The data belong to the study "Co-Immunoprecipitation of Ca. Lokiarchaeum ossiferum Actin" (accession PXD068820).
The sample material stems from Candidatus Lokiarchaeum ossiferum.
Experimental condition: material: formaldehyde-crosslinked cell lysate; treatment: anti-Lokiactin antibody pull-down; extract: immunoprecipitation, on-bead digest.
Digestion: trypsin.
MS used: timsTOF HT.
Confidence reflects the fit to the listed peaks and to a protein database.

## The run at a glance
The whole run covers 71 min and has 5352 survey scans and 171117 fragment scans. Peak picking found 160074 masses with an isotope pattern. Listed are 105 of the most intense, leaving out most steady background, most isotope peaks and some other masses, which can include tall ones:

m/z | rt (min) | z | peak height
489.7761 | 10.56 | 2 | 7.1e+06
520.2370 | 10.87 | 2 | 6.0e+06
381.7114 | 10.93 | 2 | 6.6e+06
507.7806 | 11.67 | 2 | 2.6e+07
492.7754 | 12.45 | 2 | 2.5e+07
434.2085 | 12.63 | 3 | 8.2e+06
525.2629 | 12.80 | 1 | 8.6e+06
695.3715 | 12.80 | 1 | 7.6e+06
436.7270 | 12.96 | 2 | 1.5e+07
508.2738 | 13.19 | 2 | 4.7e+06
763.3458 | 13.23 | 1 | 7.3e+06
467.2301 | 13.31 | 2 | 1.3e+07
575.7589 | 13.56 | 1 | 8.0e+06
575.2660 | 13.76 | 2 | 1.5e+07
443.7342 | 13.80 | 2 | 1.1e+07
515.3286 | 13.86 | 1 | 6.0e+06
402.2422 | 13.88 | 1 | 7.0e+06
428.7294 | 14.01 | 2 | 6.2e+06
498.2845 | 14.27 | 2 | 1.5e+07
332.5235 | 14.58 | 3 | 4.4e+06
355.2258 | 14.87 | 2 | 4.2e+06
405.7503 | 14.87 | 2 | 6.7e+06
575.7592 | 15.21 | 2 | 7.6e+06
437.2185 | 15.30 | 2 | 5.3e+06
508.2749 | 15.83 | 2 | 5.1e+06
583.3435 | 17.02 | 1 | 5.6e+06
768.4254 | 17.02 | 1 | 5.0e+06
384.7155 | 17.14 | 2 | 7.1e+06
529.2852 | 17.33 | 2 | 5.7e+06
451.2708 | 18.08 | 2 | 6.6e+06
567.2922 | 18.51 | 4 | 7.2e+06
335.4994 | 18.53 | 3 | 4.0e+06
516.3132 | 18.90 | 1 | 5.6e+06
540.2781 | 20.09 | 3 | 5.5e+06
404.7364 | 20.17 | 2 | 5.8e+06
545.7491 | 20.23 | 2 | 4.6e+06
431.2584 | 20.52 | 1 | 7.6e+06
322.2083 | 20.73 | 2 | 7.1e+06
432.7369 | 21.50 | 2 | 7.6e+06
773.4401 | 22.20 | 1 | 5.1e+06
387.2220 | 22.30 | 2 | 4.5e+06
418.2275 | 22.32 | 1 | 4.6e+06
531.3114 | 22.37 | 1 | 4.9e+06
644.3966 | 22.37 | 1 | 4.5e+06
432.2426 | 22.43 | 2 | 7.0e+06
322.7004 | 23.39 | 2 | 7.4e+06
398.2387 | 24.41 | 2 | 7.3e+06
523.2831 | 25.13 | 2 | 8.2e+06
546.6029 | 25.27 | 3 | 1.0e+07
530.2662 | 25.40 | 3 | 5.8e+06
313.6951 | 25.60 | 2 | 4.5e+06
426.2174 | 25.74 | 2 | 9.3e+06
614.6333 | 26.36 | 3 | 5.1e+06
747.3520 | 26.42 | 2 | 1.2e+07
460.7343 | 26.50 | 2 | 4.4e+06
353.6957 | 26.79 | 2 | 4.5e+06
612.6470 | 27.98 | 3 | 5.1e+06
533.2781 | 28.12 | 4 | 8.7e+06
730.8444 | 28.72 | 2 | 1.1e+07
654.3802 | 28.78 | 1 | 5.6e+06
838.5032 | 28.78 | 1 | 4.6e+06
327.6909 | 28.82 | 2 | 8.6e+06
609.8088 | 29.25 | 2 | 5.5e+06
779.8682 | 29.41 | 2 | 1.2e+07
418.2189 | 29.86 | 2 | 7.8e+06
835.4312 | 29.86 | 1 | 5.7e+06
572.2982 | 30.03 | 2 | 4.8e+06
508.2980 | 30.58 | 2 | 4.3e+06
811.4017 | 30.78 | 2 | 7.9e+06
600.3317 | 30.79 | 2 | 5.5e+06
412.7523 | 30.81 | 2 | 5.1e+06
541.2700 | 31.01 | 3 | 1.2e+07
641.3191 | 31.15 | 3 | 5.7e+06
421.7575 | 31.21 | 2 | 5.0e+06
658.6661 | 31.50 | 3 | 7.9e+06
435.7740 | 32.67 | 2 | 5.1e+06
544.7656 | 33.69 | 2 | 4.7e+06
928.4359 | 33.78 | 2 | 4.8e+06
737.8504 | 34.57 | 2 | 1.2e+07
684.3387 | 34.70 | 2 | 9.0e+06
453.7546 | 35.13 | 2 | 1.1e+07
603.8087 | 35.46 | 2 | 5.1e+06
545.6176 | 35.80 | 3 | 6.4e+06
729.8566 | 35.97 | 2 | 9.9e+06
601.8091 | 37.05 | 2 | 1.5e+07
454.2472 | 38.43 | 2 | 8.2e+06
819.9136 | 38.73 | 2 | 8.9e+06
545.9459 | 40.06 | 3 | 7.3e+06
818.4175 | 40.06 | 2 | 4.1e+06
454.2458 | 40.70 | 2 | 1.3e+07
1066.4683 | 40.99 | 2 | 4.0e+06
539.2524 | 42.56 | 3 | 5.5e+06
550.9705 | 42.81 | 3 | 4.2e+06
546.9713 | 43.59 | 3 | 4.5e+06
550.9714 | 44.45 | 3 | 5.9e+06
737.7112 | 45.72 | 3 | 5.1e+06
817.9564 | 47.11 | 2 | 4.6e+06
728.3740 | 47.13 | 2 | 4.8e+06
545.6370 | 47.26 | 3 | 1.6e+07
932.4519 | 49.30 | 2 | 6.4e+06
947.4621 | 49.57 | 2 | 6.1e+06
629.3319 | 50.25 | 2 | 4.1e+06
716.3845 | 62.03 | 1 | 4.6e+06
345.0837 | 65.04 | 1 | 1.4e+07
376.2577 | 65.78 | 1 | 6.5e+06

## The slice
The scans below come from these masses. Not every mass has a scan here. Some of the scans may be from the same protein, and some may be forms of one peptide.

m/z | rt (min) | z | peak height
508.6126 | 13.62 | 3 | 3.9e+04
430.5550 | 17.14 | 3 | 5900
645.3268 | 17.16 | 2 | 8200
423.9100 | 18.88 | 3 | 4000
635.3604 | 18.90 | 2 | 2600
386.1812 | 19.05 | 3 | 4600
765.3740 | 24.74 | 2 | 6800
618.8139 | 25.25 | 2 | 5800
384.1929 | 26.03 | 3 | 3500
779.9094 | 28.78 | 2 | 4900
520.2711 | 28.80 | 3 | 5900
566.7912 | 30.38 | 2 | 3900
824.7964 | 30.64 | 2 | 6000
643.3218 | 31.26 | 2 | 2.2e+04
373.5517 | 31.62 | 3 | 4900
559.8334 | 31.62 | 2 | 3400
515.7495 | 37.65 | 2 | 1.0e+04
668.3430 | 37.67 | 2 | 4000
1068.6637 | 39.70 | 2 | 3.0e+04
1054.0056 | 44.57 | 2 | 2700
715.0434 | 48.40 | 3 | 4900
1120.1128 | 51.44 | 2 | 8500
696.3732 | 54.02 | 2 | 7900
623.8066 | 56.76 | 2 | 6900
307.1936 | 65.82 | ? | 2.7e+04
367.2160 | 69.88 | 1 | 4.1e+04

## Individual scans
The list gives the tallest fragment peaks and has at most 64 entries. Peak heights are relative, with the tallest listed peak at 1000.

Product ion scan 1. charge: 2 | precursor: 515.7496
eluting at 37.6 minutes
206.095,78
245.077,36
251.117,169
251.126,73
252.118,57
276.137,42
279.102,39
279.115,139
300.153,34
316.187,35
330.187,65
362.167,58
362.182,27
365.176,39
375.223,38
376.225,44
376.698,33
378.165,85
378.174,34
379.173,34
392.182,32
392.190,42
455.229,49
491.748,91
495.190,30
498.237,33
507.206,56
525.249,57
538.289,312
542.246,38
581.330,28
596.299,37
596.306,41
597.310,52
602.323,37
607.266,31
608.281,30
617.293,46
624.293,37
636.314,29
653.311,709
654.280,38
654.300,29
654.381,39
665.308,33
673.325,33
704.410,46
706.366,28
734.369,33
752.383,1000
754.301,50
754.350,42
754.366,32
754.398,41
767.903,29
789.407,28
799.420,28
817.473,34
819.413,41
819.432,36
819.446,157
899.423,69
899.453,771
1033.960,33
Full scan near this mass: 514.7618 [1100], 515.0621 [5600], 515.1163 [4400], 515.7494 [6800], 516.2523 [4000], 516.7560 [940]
Sequence: MFVDYVEK [99%]
Peaks accounted for: y3 (375.223) | y4 (538.289) | y5 (653.311) | y6 (752.383) | y6++ (376.698) | y7 (899.453) | b2 (279.115) | y6-H2O (734.369) | a2 (251.117) | internal VDY (378.165) | internal YVE (392.182) | internal DYVE (507.206)

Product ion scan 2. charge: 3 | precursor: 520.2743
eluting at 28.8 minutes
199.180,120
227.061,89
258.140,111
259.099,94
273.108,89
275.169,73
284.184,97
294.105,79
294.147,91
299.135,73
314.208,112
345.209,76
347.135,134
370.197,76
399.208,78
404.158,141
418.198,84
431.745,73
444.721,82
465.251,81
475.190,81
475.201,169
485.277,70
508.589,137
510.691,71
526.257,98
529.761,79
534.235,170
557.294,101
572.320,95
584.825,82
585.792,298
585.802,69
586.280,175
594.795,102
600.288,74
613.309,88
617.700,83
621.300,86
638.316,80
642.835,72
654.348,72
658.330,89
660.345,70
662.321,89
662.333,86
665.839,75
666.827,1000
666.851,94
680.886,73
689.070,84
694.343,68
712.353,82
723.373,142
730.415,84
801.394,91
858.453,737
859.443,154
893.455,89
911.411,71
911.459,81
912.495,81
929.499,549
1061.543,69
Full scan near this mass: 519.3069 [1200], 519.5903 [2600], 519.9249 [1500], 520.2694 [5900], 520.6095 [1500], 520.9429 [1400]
Sequence: LIGSQMAPVKEEEK [99%]
Peaks accounted for: y4 (534.235) | y5 (662.333) | y7 (858.453) | y8 (929.499) | y8++ (465.251) | y10++ (594.795) | y11++ (638.316) | y12++ (666.827) | y13++ (723.373) | y2-H2O (258.140) | y10-H2O++ (585.792) | y10-NH3++ (586.280) | b6-NH3 (613.309) | a2 (199.180) | internal MAPV (399.208) | internal GSQM (404.158) | internal PVKEEE (712.353)

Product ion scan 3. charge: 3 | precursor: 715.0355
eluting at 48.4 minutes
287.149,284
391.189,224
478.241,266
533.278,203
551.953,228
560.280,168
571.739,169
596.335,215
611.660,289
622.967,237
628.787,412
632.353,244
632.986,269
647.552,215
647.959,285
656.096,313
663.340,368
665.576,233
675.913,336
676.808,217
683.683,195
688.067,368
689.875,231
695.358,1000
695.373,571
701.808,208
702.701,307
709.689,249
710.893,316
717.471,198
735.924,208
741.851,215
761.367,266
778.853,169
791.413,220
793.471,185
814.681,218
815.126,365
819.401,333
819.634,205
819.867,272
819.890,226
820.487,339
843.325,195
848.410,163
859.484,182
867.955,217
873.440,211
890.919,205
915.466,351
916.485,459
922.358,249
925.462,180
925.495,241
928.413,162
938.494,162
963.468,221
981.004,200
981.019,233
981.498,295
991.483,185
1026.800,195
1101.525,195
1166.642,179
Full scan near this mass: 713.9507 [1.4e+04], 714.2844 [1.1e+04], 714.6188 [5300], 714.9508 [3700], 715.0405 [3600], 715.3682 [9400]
Sequence: unidentified

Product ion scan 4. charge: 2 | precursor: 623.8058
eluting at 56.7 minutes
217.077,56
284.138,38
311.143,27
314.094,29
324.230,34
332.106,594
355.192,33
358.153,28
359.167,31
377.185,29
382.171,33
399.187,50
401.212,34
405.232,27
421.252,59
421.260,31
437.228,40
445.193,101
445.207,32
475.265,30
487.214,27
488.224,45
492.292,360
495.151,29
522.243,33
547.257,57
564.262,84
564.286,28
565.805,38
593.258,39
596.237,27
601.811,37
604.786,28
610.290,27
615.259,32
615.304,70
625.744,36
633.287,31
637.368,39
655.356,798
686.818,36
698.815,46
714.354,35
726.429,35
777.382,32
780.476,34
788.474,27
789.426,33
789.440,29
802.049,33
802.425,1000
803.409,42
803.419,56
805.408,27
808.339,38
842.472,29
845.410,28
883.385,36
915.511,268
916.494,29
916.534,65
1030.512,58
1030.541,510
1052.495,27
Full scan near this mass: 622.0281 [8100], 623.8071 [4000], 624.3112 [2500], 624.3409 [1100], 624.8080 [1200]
Sequence: SEDLFYAFVR [99%]
Peaks accounted for: y3 (421.252) | y4 (492.292) | y5 (655.356) | y6 (802.425) | y7 (915.511) | y8 (1030.541) | b3 (332.106) | b4 (445.193) | y4-NH3 (475.265) | b3-H2O (314.094) | b7-H2O (808.339) | precursor-NH3++ (615.304)

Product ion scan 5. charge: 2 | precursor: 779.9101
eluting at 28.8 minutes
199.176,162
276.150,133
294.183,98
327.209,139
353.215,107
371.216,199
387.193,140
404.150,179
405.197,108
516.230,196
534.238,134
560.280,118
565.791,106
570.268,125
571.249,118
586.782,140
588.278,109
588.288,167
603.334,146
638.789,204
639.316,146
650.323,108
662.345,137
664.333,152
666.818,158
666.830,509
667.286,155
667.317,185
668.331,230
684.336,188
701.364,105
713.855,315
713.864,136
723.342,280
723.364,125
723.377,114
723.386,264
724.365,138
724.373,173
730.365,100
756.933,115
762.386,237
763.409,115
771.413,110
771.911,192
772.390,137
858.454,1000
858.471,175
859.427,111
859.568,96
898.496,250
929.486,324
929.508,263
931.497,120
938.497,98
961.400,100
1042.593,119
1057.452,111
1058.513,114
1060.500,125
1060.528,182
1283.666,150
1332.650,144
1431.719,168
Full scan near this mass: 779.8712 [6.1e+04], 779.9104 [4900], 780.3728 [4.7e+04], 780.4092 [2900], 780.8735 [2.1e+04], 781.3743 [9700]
The same neutral mass as scan 2, in a different charge state and at about the same time. The peaks in common include scan 2's y4, y5, y7, y8, y12++ and y13++.
Sequence: LIGSQMAPVKEEEK [99%]
Peaks accounted for: y3 (405.197) | y4 (534.238) | y5 (662.345) | y7 (858.454) | y8 (929.486) | y9 (1060.528) | y12 (1332.650) | y12++ (666.830) | y13++ (723.364) | b7 (701.364) | b12 (1283.666) | y3-H2O (387.193) | y4-H2O (516.230) | b4-H2O (353.215) | b7-NH3 (684.336) | precursor-NH3++ (771.413) | precursor-NH3++ iso1 (771.911)

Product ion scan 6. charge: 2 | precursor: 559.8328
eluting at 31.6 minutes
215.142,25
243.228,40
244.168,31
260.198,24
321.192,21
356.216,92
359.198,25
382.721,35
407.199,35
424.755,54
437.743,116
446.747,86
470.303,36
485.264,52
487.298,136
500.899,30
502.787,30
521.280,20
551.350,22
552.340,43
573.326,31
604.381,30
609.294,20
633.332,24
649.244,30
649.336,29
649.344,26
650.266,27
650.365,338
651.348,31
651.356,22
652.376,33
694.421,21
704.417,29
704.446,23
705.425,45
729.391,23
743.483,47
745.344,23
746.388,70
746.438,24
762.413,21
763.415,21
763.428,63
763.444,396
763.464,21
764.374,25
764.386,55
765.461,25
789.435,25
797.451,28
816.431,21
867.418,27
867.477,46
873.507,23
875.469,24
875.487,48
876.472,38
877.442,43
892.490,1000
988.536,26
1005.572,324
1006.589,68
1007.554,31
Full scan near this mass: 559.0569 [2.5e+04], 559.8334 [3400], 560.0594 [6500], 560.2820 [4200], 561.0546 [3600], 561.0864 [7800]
Sequence: ILELYSRPK [99%]
Peaks accounted for: y2 (244.168) | y4 (487.298) | y5 (650.365) | y6 (763.444) | y7 (892.490) | y7++ (446.747) | y8 (1005.572) | b3 (356.216) | b7 (875.487) | y5-NH3 (633.332) | y7-NH3 (875.469) | y7-H2O++ (437.743) | y8-NH3 (988.536)

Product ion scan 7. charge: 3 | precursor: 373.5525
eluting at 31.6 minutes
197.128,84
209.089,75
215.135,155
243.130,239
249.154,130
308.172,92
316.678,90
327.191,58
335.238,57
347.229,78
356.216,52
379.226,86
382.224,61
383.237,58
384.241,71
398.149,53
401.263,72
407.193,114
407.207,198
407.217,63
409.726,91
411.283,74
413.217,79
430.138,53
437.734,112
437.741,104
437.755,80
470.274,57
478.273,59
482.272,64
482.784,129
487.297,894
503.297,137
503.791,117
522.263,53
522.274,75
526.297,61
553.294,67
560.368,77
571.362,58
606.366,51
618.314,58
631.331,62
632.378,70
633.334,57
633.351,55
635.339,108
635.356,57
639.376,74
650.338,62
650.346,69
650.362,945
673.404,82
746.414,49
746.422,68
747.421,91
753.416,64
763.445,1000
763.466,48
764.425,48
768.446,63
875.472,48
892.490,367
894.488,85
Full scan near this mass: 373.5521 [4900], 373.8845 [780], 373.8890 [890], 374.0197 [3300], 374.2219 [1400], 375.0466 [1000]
The same neutral mass as scan 6, in a different charge state and at about the same time. Recurring here: that scan's b3, y4, y5, y6 and y7.
Sequence: ILELYSRPK [90%]
Peaks accounted for: y4 (487.297) | y5 (650.362) | y6 (763.445) | y6++ (382.224) | y7 (892.490) | y8++ (503.297) | b3 (356.216) | b5 (632.378) | y3-NH3 (383.237) | y4-NH3 (470.274) | y5-NH3 (633.334) | y5-H2O++ (316.678) | y6-NH3 (746.422) | y7-NH3 (875.472) | y7-H2O++ (437.741) | b8-NH3++ (478.273) | internal YSR (407.207)

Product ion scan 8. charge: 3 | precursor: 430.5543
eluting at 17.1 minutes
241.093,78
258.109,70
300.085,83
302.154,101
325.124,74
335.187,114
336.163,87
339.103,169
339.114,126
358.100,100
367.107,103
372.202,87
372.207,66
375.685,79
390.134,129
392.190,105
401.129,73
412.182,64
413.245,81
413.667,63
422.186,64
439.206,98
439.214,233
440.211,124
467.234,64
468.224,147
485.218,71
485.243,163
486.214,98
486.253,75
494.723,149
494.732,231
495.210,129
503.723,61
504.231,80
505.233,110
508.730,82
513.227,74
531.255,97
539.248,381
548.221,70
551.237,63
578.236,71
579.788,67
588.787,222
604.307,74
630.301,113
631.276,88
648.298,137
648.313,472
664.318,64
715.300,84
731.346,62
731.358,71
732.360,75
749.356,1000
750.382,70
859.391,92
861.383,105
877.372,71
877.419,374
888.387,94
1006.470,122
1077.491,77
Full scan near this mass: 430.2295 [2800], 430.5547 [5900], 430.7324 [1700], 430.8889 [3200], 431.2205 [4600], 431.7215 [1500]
Sequence: IVAEQTYNSHK [99%]
Peaks accounted for: y4 (485.243) | y5 (648.313) | y6 (749.356) | y7 (877.419) | y7++ (439.214) | y8++ (503.723) | y9 (1077.491) | y9++ (539.248) | y10++ (588.787) | b4 (413.245) | b9 (1006.470) | y4-H2O (467.234) | y4-NH3 (468.224) | y5-H2O (630.301) | y5-NH3 (631.276) | y6-H2O (731.346) | y7-H2O (859.391) | y8-H2O++ (494.732) | y8-NH3++ (495.210) | y10-H2O++ (579.788) | internal EQ (258.109)

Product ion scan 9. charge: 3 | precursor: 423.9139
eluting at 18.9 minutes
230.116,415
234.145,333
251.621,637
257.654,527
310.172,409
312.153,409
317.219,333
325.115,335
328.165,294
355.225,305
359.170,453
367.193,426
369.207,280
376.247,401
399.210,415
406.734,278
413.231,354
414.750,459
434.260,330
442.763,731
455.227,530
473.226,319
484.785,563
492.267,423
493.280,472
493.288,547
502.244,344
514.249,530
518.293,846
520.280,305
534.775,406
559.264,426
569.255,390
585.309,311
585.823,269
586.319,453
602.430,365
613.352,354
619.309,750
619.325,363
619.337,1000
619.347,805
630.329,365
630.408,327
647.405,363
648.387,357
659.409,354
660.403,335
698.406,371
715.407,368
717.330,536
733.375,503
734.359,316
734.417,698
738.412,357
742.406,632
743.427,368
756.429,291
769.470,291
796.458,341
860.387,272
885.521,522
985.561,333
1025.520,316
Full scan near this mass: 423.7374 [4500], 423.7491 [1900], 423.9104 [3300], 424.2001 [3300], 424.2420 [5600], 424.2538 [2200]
Sequence: VGQTPQKPSISK [90%]
Peaks accounted for: y2 (234.145) | y4 (434.260) | y6 (659.409) | y8++ (442.763) | y9 (985.561) | y9++ (493.288) | y11++ (585.823)

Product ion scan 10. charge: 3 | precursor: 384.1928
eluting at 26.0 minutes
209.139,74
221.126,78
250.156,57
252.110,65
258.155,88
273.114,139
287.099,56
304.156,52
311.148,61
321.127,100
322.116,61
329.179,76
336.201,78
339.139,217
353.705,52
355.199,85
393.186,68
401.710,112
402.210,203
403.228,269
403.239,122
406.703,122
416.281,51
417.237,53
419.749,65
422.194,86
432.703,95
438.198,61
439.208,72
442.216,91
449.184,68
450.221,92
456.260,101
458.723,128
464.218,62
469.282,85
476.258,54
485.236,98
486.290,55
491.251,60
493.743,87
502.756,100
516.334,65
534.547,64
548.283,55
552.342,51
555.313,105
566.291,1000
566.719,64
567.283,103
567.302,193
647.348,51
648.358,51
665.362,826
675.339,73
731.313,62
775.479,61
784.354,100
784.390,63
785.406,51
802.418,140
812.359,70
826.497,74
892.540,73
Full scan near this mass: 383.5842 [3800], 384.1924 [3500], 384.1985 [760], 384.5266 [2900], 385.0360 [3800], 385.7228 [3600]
Sequence: FSNHVYIDR [99%]
Peaks accounted for: y3 (403.228) | y4 (566.291) | y5 (665.362) | y6 (802.418) | y6++ (401.710) | y2-NH3 (273.114) | y4-H2O (548.283) | y5-H2O (647.348) | y7-NH3++ (450.221) | b6-NH3 (731.313) | internal NH (252.110) | internal SNH-H2O (321.127) | internal SNH (339.139) | internal VYID (491.251)

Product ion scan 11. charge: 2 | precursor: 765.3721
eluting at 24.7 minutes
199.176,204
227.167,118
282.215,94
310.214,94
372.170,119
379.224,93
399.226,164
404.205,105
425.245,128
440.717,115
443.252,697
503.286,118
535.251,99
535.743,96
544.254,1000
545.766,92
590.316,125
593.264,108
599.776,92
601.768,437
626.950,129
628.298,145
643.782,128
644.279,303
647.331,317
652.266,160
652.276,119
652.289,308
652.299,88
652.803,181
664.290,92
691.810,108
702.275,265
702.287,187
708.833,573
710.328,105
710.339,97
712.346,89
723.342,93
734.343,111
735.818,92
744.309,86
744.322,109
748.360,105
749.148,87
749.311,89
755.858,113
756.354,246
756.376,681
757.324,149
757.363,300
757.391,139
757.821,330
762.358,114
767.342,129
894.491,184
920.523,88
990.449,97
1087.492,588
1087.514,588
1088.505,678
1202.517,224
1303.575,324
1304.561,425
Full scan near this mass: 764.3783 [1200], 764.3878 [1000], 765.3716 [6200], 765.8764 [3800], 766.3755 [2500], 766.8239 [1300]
Sequence: ILTDPNNDGSVQEK [99%]
Peaks accounted for: y4 (503.286) | y5 (590.316) | y6 (647.331) | y7 (762.358) | y9 (990.449) | y10 (1087.492) | y10++ (544.254) | y11 (1202.517) | y11++ (601.768) | y12 (1303.575) | y12++ (652.289) | y13++ (708.833) | b4 (443.252) | y10-H2O++ (535.251) | y10-NH3++ (535.743) | y11-NH3++ (593.264) | y12-NH3++ (643.782) | b3-H2O (310.214) | b4-H2O (425.245) | precursor-H2O++ (756.376) | y10 iso1 (1088.505)

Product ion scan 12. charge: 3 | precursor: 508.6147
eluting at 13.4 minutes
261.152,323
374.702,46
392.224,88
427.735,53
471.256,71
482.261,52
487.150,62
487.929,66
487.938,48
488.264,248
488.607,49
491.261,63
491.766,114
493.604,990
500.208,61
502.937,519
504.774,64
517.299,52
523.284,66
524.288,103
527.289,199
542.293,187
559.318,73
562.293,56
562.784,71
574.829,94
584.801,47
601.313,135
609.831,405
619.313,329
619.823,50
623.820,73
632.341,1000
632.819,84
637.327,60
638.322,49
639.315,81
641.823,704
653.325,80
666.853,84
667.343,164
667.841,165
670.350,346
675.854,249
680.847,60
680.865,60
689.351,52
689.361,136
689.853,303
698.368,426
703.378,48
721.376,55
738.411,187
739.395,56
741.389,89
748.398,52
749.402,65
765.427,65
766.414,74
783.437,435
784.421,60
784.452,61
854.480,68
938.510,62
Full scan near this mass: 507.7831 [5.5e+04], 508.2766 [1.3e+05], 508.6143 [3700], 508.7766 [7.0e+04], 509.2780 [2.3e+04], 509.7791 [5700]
Sequence: none found

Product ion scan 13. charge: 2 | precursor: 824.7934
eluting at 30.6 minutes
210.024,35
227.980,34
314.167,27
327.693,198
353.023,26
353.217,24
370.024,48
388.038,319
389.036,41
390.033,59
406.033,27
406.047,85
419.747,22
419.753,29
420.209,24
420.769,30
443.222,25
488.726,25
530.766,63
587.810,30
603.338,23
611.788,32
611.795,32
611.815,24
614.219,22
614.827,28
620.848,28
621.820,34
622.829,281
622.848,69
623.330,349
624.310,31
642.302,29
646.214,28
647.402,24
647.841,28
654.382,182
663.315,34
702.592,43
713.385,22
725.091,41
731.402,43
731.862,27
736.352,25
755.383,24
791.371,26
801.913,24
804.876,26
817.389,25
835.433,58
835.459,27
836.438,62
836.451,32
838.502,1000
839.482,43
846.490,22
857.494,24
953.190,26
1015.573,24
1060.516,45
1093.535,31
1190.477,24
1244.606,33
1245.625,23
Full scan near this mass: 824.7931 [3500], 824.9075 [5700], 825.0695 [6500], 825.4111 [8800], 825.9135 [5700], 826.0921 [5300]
Sequence: none found

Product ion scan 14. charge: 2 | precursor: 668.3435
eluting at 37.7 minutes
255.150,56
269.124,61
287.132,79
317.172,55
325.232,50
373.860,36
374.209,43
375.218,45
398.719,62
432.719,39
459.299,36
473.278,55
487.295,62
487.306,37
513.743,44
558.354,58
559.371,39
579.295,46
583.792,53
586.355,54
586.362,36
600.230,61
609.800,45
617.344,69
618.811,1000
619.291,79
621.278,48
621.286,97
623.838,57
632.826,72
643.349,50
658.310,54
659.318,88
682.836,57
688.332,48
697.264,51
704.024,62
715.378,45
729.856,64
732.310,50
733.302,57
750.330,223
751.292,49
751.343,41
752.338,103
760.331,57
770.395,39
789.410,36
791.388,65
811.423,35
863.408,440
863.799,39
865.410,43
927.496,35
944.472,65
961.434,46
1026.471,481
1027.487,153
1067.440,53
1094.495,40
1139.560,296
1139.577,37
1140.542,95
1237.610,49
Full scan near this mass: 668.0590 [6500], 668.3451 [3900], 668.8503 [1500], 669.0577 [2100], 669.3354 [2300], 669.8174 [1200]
Sequence: VPLYLETESER [99%]
Peaks accounted for: y5 (621.286) | y6 (750.330) | y7 (863.408) | y8 (1026.471) | y8++ (513.743) | y9 (1139.560) | y10++ (618.811) | b4 (473.278) | b5 (586.362) | y2-NH3 (287.132) | y6-NH3 (733.302) | y10-H2O++ (609.800) | internal PLY (374.209) | internal PLYL (487.295)

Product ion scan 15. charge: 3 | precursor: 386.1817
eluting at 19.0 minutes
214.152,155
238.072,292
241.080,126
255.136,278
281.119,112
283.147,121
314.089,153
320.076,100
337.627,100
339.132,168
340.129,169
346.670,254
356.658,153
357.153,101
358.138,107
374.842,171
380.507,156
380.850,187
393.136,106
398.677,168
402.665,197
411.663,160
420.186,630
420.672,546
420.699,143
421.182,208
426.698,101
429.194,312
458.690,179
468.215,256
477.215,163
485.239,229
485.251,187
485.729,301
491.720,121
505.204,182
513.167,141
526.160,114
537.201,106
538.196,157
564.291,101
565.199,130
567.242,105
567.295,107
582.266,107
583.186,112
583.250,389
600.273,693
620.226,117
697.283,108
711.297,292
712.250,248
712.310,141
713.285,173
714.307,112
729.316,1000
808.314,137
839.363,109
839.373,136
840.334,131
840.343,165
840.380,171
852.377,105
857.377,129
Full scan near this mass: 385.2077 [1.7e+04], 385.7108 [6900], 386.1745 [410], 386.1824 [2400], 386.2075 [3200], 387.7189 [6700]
Sequence: WLQEDSNHK [98%]
Peaks accounted for: y4 (485.251) | y5 (600.273) | y6 (729.316) | y7 (857.377) | y7++ (429.194) | y8++ (485.729) | y4-NH3 (468.215) | y5-H2O (582.266) | y5-NH3 (583.250) | y6-H2O (711.297) | y7-H2O (839.363) | y7-NH3 (840.343) | y7-H2O++ (420.186) | y7-NH3++ (420.672) | y8-NH3++ (477.215) | precursor-NH3+++ (380.507)

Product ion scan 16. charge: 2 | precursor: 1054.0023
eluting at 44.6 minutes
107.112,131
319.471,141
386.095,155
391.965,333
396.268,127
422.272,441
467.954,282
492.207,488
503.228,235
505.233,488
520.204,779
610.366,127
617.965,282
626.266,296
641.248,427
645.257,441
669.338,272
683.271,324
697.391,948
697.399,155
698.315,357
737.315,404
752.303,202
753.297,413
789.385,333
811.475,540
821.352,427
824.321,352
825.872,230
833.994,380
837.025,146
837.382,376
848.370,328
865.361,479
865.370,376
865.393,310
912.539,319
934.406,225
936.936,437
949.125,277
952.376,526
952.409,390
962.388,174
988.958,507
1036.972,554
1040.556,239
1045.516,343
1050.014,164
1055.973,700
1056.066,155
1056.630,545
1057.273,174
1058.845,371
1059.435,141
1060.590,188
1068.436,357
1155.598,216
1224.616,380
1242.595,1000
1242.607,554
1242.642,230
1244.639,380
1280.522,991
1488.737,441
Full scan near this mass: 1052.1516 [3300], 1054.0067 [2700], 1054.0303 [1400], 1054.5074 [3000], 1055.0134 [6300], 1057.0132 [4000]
Sequence: FSEQEMLSDETLSTSFKK [99%]
Peaks accounted for: y3 (422.272) | y5 (610.366) | y6 (697.391) | y9 (1040.556) | y10 (1155.598) | y11 (1242.607) | y16++ (936.936) | b4 (492.207) | b6 (752.303) | b7 (865.370) | b8 (952.409) | y11-H2O (1224.616) | y12-H2O++ (669.338) | b8-H2O (934.406) | b11-NH3 (1280.522) | a7 (837.382)

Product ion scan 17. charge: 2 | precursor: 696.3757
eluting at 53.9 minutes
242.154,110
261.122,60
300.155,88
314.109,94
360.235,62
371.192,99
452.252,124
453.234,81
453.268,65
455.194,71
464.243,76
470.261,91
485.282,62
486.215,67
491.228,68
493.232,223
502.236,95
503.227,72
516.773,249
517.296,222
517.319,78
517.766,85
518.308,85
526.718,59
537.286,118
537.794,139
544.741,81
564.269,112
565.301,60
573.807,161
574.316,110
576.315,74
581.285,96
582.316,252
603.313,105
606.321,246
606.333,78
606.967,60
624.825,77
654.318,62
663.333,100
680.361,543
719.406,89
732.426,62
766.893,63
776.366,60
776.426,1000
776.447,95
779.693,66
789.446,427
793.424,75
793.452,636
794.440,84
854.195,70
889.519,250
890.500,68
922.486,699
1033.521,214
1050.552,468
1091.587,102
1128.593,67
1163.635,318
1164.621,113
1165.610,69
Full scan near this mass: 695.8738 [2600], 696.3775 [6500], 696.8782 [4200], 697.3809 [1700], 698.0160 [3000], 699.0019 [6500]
Sequence: EVLQEIYQELK [99%]
Peaks accounted for: y4 (517.296) | y5 (680.361) | y6 (793.452) | y7 (922.486) | y8 (1050.552) | y9 (1163.635) | y9++ (582.316) | b4 (470.261) | y5-NH3 (663.333) | y6-NH3 (776.426) | y8-NH3 (1033.521) | y8-H2O++ (516.773) | y9-NH3++ (573.807) | b4-H2O (452.252) | b4-NH3 (453.234) | b5-H2O (581.285) | internal LQE (371.192)

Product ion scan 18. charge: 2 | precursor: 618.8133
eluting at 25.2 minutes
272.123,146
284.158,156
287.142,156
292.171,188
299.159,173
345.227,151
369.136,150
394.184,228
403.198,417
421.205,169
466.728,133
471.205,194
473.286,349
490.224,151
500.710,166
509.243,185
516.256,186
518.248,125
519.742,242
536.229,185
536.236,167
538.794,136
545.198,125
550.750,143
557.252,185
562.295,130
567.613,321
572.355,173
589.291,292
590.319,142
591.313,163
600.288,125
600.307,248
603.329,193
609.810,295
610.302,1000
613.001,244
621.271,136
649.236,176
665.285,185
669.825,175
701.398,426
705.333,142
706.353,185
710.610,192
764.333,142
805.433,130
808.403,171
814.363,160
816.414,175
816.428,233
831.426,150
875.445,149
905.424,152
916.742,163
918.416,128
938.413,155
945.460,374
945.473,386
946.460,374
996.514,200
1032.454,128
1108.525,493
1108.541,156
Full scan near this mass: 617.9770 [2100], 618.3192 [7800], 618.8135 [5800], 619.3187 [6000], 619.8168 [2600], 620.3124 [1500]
Sequence: KYEDEVQGLR [99%]
Peaks accounted for: y3 (345.227) | y4 (473.286) | y5 (572.355) | y6 (701.398) | y7 (816.428) | y8 (945.460) | y9 (1108.525) | b2 (292.171) | b3 (421.205) | b4 (536.236) | b5 (665.285) | b6 (764.333) | b3-H2O (403.198) | precursor-H2O++ (609.810) | precursor-NH3++ (610.302) | y8 iso1 (946.460)

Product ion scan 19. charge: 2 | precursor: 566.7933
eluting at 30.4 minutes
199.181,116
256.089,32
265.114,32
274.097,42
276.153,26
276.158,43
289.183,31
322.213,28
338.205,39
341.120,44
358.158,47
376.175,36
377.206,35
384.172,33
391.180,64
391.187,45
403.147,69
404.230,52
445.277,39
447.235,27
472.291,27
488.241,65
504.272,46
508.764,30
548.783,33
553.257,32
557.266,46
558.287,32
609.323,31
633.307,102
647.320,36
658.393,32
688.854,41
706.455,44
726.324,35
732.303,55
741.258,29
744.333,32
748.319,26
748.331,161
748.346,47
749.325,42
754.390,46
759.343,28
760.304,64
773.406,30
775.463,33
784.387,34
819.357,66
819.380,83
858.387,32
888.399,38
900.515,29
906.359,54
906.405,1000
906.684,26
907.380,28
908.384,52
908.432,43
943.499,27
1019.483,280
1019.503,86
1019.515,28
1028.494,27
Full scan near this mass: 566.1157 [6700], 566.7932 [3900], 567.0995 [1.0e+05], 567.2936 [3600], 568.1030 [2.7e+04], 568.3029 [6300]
Sequence: ILSADEIDEK [99%]
Peaks accounted for: y2 (276.153) | y3 (391.180) | y4 (504.272) | y5 (633.307) | y6 (748.331) | y7 (819.380) | y8 (906.405) | y9 (1019.483) | y8-H2O (888.399) | a2 (199.181) | precursor-NH3++ (558.287) | internal DEI (358.158) | internal SADE (403.147)

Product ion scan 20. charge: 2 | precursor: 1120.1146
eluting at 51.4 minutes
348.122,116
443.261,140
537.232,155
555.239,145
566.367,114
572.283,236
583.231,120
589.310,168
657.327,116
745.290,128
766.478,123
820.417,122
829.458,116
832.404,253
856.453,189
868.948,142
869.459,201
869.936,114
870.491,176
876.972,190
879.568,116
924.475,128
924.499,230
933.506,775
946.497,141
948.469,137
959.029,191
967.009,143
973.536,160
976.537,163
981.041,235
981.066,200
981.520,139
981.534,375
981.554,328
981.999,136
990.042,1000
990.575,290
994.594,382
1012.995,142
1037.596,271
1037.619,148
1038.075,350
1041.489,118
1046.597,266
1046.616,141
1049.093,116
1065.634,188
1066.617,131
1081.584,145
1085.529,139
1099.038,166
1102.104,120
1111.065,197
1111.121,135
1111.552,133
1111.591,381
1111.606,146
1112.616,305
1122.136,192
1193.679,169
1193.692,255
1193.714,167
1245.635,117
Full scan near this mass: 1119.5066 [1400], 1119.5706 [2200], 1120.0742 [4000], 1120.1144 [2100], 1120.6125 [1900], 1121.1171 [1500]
Sequence: ILKPNTVLDAQTLNENTIIE [99%]
Peaks accounted for: y7 (832.404) | y11 (1245.635) | b5 (566.367) | b7 (766.478) | b8 (879.568) | b9 (994.594) | b10 (1065.634) | b11 (1193.692) | b17++ (933.506) | b18++ (990.042) | b19++ (1046.597) | b17-H2O++ (924.499) | b18-H2O++ (981.041) | b18-NH3++ (981.534) | b19-NH3++ (1038.075) | precursor-H2O++ (1111.121) | precursor-NH3++ (1111.606)

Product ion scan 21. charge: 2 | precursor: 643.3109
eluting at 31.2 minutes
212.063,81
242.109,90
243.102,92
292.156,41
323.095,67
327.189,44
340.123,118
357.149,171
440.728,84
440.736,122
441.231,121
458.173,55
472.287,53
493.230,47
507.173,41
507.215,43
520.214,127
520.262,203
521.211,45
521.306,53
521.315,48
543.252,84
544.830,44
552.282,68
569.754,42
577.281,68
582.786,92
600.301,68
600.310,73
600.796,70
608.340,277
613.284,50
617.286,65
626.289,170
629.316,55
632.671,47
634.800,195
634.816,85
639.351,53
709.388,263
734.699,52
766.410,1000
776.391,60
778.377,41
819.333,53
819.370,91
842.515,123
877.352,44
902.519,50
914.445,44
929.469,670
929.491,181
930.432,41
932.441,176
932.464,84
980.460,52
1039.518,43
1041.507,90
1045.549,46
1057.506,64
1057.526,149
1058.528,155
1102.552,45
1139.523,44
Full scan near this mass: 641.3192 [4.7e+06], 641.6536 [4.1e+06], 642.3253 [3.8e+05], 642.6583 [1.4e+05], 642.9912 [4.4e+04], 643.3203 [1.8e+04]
Sequence: NNQYGTSNFIK [99%]
Peaks accounted for: y4 (521.306) | y5 (608.340) | y6 (709.388) | y7 (766.410) | y8 (929.469) | y9 (1057.526) | b3 (357.149) | b4 (520.214) | b10 (1139.523) | y9-H2O (1039.518) | y9-H2O++ (520.262) | y10-H2O++ (577.281) | b2-NH3 (212.063) | b3-NH3 (340.123) | precursor-NH3++ (634.800) | y9 iso1 (1058.528)

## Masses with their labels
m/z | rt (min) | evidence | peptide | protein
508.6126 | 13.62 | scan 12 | not assigned | -
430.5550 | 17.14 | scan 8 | IVAEQTYNSHK | PD(D/E)XK endonuclease domain-containing protein (A0ABY6HSL3)
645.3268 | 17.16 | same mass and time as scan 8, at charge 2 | IVAEQTYNSHK | PD(D/E)XK endonuclease domain-containing protein (A0ABY6HSL3)
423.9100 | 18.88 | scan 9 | VGQTPQKPSISK | Zinc-ribbon domain-containing protein (A0ABY6HSR3)
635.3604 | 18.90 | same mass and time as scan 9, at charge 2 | VGQTPQKPSISK | Zinc-ribbon domain-containing protein (A0ABY6HSR3)
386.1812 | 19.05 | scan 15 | WLQEDSNHK | PD(D/E)XK endonuclease domain-containing protein (A0ABY6HSL3)
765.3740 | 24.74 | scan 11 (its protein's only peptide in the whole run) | ILTDPNNDGSVQEK | PPM-type phosphatase domain-containing protein (A0ABY6HT39) (rests on one peptide)
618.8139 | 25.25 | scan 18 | KYEDEVQGLR | Zinc-ribbon domain-containing protein (A0ABY6HSR3)
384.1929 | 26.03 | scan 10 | FSNHVYIDR | Bifunctional protein GlmU (A0ABY6HZ72)
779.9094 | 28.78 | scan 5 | LIGSQMAPVKEEEK | MPN domain-containing protein (A0ABY6HT66)
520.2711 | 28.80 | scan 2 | LIGSQMAPVKEEEK | MPN domain-containing protein (A0ABY6HT66)
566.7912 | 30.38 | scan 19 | ILSADEIDEK | Zinc-ribbon domain-containing protein (A0ABY6HSR3)
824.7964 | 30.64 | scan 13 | not assigned | -
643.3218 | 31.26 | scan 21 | NNQYGTSNFIK | Bifunctional protein GlmU (A0ABY6HZ72)
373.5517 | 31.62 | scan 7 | ILELYSRPK | Zinc-ribbon domain-containing protein (A0ABY6HSR3)
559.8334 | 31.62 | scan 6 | ILELYSRPK | Zinc-ribbon domain-containing protein (A0ABY6HSR3)
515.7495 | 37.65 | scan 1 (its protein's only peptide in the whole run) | MFVDYVEK | G domain-containing protein (A0ABY6HSW6) (rests on one peptide)
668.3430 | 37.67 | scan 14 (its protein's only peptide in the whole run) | VPLYLETESER | N-acetyltransferase domain-containing protein (A0ABY6HXW7) (rests on one peptide)
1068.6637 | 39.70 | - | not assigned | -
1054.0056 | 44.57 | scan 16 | FSEQEMLSDETLSTSFKK | MPN domain-containing protein (A0ABY6HT66)
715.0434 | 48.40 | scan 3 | not assigned | -
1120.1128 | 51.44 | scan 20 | ILKPNTVLDAQTLNENTIIE | Bifunctional protein GlmU (A0ABY6HZ72)
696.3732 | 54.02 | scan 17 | EVLQEIYQELK | MPN domain-containing protein (A0ABY6HT66)
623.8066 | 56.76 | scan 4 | SEDLFYAFVR | PD(D/E)XK endonuclease domain-containing protein (A0ABY6HSL3)
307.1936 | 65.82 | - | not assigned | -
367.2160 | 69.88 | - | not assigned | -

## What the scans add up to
- Scans 2, 5, 16 and 17: 3 peptides of MPN domain-containing protein (NEF87_002993, A0ABY6HT66). These scans cover residues 32-42, 51-68 and 82-95 of its 278 residues.
- Scans 4, 8 and 15: 3 peptides of PD(D/E)XK endonuclease domain-containing protein (NEF87_002783, A0ABY6HSL3). These scans cover residues 74-83, 100-110 and 112-120 of its 154 residues.
- Scans 6, 7, 9, 18 and 19: 4 peptides of Zinc-ribbon domain-containing protein (NEF87_002746, A0ABY6HSR3). These scans cover residues 30-41, 87-96, 240-249 and 307-315 of its 320 residues.
- Scans 10, 20 and 21: 3 peptides of Bifunctional protein GlmU (NEF87_004029, A0ABY6HZ72). These scans cover residues 298-308, 319-327 and 371-390 of its 390 residues.